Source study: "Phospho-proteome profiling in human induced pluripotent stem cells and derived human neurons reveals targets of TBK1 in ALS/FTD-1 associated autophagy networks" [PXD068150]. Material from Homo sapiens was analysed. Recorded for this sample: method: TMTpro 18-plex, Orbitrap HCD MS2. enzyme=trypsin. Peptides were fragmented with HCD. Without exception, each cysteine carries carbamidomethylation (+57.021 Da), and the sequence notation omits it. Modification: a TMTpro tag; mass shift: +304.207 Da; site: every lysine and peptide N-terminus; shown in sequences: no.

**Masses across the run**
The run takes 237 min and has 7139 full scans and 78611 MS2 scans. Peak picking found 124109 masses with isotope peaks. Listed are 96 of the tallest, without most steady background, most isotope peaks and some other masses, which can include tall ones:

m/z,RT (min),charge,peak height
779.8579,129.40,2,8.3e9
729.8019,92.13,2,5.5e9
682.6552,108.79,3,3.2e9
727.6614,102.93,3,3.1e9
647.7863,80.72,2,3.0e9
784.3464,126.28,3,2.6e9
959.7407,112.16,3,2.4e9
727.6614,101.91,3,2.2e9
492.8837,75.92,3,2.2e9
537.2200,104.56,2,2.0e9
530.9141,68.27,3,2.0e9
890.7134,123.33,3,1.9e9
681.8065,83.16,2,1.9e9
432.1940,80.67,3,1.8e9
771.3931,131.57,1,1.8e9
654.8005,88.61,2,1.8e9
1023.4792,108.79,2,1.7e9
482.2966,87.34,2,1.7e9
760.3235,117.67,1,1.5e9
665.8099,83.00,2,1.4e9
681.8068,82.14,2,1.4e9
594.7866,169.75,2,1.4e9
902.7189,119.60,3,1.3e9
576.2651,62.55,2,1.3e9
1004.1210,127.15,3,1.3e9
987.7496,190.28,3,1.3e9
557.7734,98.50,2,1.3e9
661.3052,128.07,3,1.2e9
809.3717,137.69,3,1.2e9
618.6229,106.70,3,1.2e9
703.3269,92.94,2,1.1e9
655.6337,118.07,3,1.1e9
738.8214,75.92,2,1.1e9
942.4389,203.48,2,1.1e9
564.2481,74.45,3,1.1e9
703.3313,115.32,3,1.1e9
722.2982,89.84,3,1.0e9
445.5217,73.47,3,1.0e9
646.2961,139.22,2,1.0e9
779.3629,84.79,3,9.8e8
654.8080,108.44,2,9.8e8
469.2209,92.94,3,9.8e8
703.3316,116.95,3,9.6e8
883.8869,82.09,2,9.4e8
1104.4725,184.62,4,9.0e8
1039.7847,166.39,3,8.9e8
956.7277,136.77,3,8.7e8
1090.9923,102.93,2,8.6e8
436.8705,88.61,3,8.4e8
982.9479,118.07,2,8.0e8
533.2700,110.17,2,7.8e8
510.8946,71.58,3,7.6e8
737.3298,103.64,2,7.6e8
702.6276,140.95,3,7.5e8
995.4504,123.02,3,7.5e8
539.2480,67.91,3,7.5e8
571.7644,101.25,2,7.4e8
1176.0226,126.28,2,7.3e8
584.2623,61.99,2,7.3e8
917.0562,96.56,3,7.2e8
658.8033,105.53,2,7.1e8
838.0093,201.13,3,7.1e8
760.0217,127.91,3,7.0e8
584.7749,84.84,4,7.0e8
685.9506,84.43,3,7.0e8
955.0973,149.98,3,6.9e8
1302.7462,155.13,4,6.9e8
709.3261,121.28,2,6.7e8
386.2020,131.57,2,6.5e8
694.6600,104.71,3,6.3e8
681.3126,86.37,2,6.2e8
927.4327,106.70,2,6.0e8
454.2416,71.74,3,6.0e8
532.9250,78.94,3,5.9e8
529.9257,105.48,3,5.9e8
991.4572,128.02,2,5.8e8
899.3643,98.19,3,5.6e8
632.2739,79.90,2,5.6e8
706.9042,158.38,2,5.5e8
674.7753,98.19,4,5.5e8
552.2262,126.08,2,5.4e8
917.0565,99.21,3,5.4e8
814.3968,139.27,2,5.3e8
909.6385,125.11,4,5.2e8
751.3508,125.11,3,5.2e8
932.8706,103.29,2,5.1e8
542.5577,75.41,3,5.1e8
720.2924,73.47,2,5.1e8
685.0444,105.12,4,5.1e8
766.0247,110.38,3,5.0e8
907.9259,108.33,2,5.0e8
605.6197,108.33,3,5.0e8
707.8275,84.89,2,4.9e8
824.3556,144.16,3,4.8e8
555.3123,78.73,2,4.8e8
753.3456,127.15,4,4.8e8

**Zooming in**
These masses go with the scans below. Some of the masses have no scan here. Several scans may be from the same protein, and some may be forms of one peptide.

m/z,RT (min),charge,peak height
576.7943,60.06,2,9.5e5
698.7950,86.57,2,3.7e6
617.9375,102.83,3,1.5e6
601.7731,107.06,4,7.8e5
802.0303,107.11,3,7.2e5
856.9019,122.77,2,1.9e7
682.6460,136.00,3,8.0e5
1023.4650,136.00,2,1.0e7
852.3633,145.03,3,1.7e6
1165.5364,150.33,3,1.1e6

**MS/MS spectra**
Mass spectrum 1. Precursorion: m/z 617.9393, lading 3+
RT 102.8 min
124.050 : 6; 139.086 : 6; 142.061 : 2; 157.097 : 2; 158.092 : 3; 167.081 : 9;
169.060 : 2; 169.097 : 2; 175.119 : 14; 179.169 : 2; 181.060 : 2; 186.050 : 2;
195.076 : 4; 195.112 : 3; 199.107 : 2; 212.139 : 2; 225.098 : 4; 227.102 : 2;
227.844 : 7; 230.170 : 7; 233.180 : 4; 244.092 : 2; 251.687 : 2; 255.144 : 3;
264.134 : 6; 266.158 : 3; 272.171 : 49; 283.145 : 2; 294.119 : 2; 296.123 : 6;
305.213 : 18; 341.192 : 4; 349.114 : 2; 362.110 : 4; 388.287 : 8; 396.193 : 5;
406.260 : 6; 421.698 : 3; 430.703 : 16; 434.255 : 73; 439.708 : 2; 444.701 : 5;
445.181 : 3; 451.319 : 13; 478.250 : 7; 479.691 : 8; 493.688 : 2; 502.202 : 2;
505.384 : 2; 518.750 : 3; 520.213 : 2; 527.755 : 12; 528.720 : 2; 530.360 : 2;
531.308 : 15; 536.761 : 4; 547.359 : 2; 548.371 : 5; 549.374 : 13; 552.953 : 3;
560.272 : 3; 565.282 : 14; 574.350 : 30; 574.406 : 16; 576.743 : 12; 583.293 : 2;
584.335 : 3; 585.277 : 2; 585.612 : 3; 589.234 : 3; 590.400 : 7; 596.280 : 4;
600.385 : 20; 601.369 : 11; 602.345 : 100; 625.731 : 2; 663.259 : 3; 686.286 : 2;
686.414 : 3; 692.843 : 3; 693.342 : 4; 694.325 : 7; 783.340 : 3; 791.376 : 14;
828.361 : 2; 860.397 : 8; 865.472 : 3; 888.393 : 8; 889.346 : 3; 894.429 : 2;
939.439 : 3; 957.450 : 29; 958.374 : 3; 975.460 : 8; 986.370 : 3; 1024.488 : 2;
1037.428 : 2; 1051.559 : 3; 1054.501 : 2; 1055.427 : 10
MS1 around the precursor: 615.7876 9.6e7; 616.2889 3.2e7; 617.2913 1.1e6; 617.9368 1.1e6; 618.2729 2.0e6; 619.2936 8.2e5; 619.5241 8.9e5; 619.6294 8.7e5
Candidate peptides:
#1 EPAPPS(ph)PESHS(ph)PR	near certain, 98%
Peaks accounted for: 158.092 is y1-NH3; 169.097 is int. PA; 175.119 is y1; 195.112 is int. PP; 199.107 is int. PE-CO; 225.098 is int. SH; 227.102 is int. PE; 255.144 is y2-NH3; 272.171 is y2; 283.145 is y5-H3PO4²⁺; 305.213 is cleaved tag; 341.192 is y3-H3PO4; 362.110 is int. PPS(ph); 396.193 is y7-H3PO4²⁺; 406.260 is a1; 434.255 is b1; 445.181 is y7²⁺; 478.250 is y4-H3PO4; 479.691 is y8-H3PO4²⁺; 531.308 is b2; 565.282 is y5-H3PO4; 574.350 is a3; 576.743 is y10-H3PO4²⁺; 584.335 is b3-H2O; 585.277 is prec-H3PO4³⁺; 585.612 is prec-H3PO4³⁺ isotope; 602.345 is b3; 625.731 is y10²⁺; 663.259 is y5; 694.325 is y6-H3PO4; 791.376 is y7-H3PO4; 865.472 is b6-H3PO4; 889.346 is y7; 958.374 is y8-H3PO4; 1055.427 is y9-H3PO4

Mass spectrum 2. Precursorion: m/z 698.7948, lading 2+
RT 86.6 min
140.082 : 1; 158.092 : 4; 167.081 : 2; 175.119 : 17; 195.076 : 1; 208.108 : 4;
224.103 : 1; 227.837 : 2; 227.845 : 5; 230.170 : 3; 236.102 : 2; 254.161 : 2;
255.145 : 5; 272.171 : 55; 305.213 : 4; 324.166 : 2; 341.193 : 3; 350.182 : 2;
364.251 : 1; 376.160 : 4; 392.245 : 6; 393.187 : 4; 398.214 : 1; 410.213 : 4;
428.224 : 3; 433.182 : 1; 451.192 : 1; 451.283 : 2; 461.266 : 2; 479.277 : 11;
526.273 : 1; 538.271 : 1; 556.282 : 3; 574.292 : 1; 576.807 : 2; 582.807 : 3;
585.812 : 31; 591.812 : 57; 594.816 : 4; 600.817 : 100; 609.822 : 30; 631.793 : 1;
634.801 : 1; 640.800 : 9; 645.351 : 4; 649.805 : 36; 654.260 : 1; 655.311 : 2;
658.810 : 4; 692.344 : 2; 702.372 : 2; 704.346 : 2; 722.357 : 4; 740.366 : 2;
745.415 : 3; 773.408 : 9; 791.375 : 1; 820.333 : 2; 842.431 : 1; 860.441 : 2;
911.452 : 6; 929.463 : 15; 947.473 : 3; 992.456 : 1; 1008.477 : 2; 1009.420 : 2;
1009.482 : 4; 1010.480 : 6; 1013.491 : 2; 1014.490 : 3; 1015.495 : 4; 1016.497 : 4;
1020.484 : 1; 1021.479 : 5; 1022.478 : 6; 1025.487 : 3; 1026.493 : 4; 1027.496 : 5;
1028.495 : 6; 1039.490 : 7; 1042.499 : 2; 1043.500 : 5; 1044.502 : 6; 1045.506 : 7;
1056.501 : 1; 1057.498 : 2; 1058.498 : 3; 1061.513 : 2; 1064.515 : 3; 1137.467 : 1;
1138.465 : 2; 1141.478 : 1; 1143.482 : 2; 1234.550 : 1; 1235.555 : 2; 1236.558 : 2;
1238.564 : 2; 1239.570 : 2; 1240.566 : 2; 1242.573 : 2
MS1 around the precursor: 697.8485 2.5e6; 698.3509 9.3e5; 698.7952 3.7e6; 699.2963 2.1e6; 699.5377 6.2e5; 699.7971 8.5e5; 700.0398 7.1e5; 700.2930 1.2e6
Candidate peptides:
#1 SSPS(ph)GASS(ph)PR	toss-up, 50%
#2 SS(ph)PSGASS(ph)PR	toss-up, 45%
Peaks accounted for (first sequence): 158.092 is y1-NH3; 175.119 is y1; 254.161 is y2-H2O; 255.145 is y2-NH3; 272.171 is y2; 305.213 is cleaved tag; 341.193 is y3-H3PO4; 364.251 is a1; 392.245 is b1; 428.224 is y4-H3PO4; 451.283 is a2; 461.266 is b2-H2O; 479.277 is b2; 556.282 is y6-H3PO4; 645.351 is b4-H3PO4; 649.805 is prec-H3PO4²⁺; 654.260 is y6; 702.372 is b5-H3PO4; 773.408 is b6-H3PO4; 820.333 is y8-H3PO4; 860.441 is b7-H3PO4

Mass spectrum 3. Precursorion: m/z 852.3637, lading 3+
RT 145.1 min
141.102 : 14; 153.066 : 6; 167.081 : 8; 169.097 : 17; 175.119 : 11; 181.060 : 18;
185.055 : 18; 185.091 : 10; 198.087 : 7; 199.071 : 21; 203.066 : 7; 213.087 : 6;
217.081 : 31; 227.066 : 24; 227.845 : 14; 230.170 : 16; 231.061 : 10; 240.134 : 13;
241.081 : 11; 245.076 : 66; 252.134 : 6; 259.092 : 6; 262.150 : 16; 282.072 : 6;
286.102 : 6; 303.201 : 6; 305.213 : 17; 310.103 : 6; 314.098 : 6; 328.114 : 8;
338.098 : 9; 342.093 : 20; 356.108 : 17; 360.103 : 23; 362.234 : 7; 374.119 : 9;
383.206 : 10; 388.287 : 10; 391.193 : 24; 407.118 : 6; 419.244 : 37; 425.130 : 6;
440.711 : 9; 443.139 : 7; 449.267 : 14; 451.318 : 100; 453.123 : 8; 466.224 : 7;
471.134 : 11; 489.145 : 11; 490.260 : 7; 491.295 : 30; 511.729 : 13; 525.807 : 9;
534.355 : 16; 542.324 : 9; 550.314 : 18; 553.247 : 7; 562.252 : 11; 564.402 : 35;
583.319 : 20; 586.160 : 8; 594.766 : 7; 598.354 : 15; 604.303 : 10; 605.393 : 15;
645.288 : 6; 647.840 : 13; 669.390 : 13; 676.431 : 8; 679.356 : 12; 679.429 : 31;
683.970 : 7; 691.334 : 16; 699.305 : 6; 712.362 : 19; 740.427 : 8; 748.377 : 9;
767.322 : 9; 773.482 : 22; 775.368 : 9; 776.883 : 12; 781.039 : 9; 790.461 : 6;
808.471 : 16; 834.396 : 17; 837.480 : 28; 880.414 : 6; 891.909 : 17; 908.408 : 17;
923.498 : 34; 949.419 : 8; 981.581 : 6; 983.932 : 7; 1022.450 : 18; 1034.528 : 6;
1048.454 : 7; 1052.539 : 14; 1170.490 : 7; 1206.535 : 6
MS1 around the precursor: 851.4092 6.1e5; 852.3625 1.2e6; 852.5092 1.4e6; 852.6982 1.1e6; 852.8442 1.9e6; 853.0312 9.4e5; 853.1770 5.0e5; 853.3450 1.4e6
Candidate peptides:
#1 GSTES(ph)CNTTT(ph)EDEDLK	toss-up, 45%
#2 GSTES(ph)CNTT(ph)TEDEDLK	toss-up, 45%
#3 GSTES(ph)CNT(ph)TTEDEDLK	long shot, 10%
Peaks accounted for (first sequence): 305.213 is cleaved tag; 342.093 is int. DED-H2O; 356.108 is int. EDE-H2O; 360.103 is int. DED; 362.234 is b1; 374.119 is int. EDE; 449.267 is b2; 451.318 is y1; 489.145 is int. EDED; 550.314 is b3; 564.402 is y2; 679.356 is b4; 679.429 is y3; 748.377 is b5-H3PO4; 790.461 is y4-H2O; 808.471 is y4; 908.408 is b6-H3PO4; 923.498 is y5; 1022.450 is b7-H3PO4; 1034.528 is y6-H2O; 1052.539 is y6

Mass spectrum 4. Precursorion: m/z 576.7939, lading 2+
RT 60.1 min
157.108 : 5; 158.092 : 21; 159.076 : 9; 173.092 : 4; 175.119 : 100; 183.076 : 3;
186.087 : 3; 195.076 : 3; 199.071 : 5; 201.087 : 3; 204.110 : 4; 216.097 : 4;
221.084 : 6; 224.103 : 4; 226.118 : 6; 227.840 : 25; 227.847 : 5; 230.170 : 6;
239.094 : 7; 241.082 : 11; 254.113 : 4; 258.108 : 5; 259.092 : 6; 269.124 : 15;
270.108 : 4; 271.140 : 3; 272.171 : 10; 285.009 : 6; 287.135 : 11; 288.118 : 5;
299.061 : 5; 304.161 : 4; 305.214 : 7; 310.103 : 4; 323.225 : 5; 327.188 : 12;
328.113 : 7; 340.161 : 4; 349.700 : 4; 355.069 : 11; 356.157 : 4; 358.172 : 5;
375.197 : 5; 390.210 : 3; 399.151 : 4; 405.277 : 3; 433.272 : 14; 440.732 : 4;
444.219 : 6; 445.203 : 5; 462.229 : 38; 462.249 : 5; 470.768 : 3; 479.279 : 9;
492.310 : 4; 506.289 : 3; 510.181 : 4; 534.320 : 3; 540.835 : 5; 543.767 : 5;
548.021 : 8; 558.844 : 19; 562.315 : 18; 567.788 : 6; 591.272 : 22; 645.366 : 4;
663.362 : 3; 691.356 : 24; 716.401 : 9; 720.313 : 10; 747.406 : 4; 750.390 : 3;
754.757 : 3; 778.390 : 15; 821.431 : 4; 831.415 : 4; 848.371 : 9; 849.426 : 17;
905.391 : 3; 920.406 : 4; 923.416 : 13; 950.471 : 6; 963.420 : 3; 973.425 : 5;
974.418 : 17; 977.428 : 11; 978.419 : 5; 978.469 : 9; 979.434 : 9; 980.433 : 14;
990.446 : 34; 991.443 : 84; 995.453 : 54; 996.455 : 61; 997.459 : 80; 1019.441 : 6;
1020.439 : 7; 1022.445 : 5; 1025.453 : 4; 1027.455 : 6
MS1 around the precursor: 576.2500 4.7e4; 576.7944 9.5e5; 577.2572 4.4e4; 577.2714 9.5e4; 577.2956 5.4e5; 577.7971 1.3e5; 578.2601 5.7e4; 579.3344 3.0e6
Candidate peptides:
#1 QEESAER	near certain, 99%
Peaks accounted for: 157.108 is y1-H2O; 158.092 is y1-NH3; 175.119 is y1; 270.108 is int. ESA-H2O; 287.135 is y2-NH3; 288.118 is int. ESA; 304.161 is y2; 305.214 is cleaved tag; 358.172 is y3-NH3; 375.197 is y3; 405.277 is a1; 433.272 is b1; 444.219 is y4-H2O; 445.203 is y4-NH3; 462.229 is y4; 534.320 is a2; 562.315 is b2; 567.788 is prec-H2O²⁺; 591.272 is y5; 663.362 is a3; 691.356 is b3; 720.313 is y6; 750.390 is a4; 778.390 is b4; 821.431 is a5; 831.415 is b5-H2O; 849.426 is b5; 950.471 is a6; 978.469 is b6

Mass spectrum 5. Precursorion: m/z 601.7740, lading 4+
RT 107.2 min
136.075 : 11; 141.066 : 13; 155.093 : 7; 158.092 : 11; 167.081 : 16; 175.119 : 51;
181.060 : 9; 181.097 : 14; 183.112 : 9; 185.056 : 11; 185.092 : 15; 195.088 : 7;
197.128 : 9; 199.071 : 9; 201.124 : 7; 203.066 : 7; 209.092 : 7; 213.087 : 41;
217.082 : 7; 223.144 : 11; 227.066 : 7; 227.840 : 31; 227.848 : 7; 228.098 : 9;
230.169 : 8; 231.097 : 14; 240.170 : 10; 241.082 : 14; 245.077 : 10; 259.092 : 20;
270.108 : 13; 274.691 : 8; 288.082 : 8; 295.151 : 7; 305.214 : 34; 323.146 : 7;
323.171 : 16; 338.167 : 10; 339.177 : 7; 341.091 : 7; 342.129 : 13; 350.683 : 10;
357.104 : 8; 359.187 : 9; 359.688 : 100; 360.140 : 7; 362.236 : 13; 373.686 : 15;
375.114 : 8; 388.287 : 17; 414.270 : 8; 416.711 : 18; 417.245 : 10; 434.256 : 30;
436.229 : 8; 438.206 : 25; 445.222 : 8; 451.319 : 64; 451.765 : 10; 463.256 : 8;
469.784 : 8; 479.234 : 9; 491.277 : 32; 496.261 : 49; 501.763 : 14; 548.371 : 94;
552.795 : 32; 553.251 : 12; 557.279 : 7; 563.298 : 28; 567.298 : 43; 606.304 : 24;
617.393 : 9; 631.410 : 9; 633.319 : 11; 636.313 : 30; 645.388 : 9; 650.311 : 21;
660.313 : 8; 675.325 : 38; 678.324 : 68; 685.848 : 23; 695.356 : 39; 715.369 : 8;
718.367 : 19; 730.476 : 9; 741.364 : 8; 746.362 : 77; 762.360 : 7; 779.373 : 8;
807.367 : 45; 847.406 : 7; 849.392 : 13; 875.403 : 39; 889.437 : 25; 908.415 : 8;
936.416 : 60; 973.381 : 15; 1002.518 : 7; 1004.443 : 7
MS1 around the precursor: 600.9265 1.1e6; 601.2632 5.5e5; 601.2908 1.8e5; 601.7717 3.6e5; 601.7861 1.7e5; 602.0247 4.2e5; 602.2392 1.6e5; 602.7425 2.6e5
Candidate peptides:
#1 EEDEEVS(ph)AELGHQAPSHR	near certain, 99%
Peaks accounted for: 158.092 is y1-NH3; 175.119 is y1; 295.151 is y2-NH3; 305.214 is cleaved tag; 323.146 is int. GHQ; 339.177 is y6-H2O²⁺; 416.711 is y7²⁺; 434.256 is b1; 436.229 is int. LGHQ; 445.222 is y8²⁺; 479.234 is y4-NH3; 496.261 is y4; 501.763 is y9²⁺; 557.279 is y10-H2O²⁺; 563.298 is b2; 567.298 is y5; 636.313 is y12-H3PO4²⁺; 660.313 is b3-H2O; 678.324 is b3; 685.848 is y13-H3PO4²⁺; 695.356 is y6; 779.373 is a4; 807.367 is b4; 889.437 is y8; 908.415 is a5; 936.416 is b5; 1002.518 is y9

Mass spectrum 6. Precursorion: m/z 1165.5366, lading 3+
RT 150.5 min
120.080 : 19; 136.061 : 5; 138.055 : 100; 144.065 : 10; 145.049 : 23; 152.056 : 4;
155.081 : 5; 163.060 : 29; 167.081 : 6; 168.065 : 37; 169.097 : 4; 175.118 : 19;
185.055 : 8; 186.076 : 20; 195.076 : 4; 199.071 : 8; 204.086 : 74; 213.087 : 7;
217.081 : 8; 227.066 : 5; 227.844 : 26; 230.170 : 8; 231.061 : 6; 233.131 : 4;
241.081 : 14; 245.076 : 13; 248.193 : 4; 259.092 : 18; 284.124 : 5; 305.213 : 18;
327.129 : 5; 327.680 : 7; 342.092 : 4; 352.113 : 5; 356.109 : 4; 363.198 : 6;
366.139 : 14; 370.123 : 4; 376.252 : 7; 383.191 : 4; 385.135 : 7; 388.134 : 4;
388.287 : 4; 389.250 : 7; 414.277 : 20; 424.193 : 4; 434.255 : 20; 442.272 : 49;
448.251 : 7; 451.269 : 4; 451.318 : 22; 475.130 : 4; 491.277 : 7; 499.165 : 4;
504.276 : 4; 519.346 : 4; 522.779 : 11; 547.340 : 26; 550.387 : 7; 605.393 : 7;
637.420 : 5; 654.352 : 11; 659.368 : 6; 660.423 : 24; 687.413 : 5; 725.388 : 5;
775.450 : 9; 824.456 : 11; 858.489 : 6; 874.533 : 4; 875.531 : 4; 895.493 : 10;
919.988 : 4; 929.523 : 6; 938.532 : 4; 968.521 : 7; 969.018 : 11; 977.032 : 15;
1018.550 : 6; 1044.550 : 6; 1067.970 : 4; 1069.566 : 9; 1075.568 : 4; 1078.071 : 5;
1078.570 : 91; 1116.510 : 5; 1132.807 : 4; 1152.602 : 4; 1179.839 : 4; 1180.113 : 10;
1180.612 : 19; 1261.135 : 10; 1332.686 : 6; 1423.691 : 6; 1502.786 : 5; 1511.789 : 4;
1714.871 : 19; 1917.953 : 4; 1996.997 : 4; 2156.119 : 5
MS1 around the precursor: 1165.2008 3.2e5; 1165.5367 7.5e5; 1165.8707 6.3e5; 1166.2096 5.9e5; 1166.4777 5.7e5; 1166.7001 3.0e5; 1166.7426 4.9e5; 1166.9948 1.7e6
Candidate peptides:
#1 HPDAVAWAN(HexNAc2Hex7)LTNAIR at M+1	very likely, 90%
Peaks accounted for: 138.055 is HexNAc fragment; 144.065 is HexNAc fragment; 168.065 is HexNAc-2H2O; 175.118 is y1; 186.076 is HexNAc-H2O; 204.086 is HexNAc; 213.087 is int. PD; 284.124 is int. PDA; 305.213 is cleaved tag; 327.680 is b3²⁺; 363.198 is b4²⁺; 366.139 is HexHexNAc; 383.191 is int. PDAV; 414.277 is a1; 442.272 is b1; 448.251 is b6²⁺; 654.352 is b3; 687.413 is y6; 725.388 is b4; 824.456 is b5; 895.493 is b6; 977.032 is Y0²⁺; 1078.570 is Y1²⁺; 1152.602 is b8; 1180.113 is Y2²⁺; 1180.612 is Y2²⁺ isotope; 1261.135 is Y3²⁺; 1511.789 is y14; 2156.119 is Y1

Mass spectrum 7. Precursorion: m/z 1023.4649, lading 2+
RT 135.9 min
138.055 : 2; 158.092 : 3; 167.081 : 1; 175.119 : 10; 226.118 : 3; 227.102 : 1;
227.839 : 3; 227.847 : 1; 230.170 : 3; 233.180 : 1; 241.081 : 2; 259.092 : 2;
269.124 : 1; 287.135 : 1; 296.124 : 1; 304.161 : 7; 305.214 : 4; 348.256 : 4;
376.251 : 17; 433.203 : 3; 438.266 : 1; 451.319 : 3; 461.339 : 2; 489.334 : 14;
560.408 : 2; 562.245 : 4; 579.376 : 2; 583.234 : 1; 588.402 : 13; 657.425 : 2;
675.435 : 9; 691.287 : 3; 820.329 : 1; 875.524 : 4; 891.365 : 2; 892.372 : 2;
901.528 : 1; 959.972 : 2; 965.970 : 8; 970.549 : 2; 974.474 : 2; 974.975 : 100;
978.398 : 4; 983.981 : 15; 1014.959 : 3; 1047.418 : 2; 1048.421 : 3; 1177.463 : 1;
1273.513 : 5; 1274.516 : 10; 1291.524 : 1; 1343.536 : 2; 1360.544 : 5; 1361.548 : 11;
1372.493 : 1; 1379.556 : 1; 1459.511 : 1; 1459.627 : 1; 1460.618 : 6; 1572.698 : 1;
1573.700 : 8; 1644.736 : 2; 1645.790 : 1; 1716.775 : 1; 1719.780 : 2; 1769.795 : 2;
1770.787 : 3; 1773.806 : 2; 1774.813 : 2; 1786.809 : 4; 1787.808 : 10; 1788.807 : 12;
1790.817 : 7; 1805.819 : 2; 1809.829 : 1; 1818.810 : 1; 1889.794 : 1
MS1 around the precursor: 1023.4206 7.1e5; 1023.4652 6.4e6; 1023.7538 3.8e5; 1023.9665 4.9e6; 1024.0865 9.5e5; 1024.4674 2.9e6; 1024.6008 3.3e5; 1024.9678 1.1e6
Candidate peptides:
#1 ALVSPES(ph)SAEEEEER	near certain, 98%
Peaks accounted for: 158.092 is y1-NH3; 175.119 is y1; 287.135 is y2-NH3; 304.161 is y2; 305.214 is cleaved tag; 348.256 is a1; 376.251 is b1; 433.203 is y3; 461.339 is a2; 489.334 is b2; 560.408 is a3; 562.245 is y4; 588.402 is b3; 657.425 is b4-H2O; 675.435 is b4; 691.287 is y5; 820.329 is y6; 891.365 is y7; 892.372 is y7 isotope; 901.528 is b6; 970.549 is b7-H3PO4; 974.474 is prec-H3PO4²⁺; 978.398 is y8; 1047.418 is y9-H3PO4; 1273.513 is y11-H3PO4; 1360.544 is y12-H3PO4; 1572.698 is y14-H3PO4

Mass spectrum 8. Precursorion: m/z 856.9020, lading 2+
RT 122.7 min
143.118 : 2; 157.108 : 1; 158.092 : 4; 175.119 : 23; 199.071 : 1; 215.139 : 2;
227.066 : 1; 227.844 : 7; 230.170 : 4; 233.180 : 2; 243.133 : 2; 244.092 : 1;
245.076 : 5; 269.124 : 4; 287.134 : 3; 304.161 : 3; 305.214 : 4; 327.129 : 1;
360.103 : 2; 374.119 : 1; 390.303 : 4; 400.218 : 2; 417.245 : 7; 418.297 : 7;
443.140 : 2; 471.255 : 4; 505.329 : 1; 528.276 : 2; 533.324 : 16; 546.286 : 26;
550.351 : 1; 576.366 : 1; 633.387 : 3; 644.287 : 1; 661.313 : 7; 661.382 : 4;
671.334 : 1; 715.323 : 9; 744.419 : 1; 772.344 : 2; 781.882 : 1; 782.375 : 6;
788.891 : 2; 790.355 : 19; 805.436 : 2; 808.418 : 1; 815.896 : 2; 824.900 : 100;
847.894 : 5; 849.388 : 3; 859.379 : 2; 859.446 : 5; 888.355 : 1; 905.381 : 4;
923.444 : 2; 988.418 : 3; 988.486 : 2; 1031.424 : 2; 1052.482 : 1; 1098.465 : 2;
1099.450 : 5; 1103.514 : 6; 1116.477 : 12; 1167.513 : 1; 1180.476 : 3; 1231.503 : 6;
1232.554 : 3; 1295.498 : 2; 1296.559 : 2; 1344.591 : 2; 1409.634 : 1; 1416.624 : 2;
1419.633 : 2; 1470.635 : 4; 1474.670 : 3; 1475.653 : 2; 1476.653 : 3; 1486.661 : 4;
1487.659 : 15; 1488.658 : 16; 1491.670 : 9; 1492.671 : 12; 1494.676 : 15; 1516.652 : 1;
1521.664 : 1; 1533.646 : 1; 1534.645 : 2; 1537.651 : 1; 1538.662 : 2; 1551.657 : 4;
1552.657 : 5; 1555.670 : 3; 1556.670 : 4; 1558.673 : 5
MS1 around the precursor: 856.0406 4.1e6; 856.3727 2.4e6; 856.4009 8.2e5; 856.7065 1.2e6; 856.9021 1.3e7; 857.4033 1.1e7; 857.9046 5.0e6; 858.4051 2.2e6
Candidate peptides:
#1 LDQM(ox)DEDELER	near certain, 99%
Peaks accounted for: 157.108 is y1-H2O; 158.092 is y1-NH3; 175.119 is y1; 287.134 is y2-NH3; 304.161 is y2; 305.214 is cleaved tag; 360.103 is int. DED; 374.119 is int. EDE; 390.303 is a1; 400.218 is y3-NH3; 417.245 is y3; 418.297 is b1; 505.329 is a2; 528.276 is y4-H2O; 533.324 is b2; 546.286 is y4; 633.387 is a3; 644.287 is y5-NH3; 661.313 is y5; 661.382 is b3; 744.419 is b4-CH4SO; 772.344 is y6-H2O; 790.355 is y6; 808.418 is b4; 824.900 is prec-CH4SO²⁺; 847.894 is prec-H2O²⁺; 859.446 is b5-CH4SO; 888.355 is y7-NH3; 905.381 is y7; 923.444 is b5; 988.418 is y8-CH4SO; 988.486 is b6-CH4SO; 1052.482 is b6; 1103.514 is b7-CH4SO; 1116.477 is y9-CH4SO; 1167.513 is b7; 1180.476 is y9; 1231.503 is y10-CH4SO; 1232.554 is b8-CH4SO; 1295.498 is y10; 1296.559 is b8; 1409.634 is b9; 1521.664 is b10-NH3

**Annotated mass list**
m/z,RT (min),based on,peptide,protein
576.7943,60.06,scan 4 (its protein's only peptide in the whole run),QEESAER,EEFSEC (rests on one peptide)
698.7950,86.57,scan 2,SSPS(ph)GASS(ph)PR (site uncertain),MYCBP2
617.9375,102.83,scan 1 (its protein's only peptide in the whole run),EPAPPS(ph)PESHS(ph)PR,ACBD4 (rests on one peptide)
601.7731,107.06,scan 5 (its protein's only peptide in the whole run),EEDEEVS(ph)AELGHQAPSHR,HRC (rests on one peptide)
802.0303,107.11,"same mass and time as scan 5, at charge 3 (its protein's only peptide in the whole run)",EEDEEVS(ph)AELGHQAPSHR,HRC (rests on one peptide)
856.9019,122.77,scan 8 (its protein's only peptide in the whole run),LDQM(ox)DEDELER,TXNDC9 (rests on one peptide)
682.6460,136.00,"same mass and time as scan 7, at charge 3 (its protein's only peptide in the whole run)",ALVSPES(ph)SAEEEEER,FGD5 (rests on one peptide)
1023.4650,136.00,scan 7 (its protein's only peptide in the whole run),ALVSPES(ph)SAEEEEER,FGD5 (rests on one peptide)
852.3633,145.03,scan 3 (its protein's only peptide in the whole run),GSTES(ph)CNTTT(ph)EDEDLK (site uncertain),CAMK2G (rests on one peptide)
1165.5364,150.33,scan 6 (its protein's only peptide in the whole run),HPDAVAWAN(HexNAc2Hex7)LTNAIR at M+1,PLBD2 (rests on one peptide)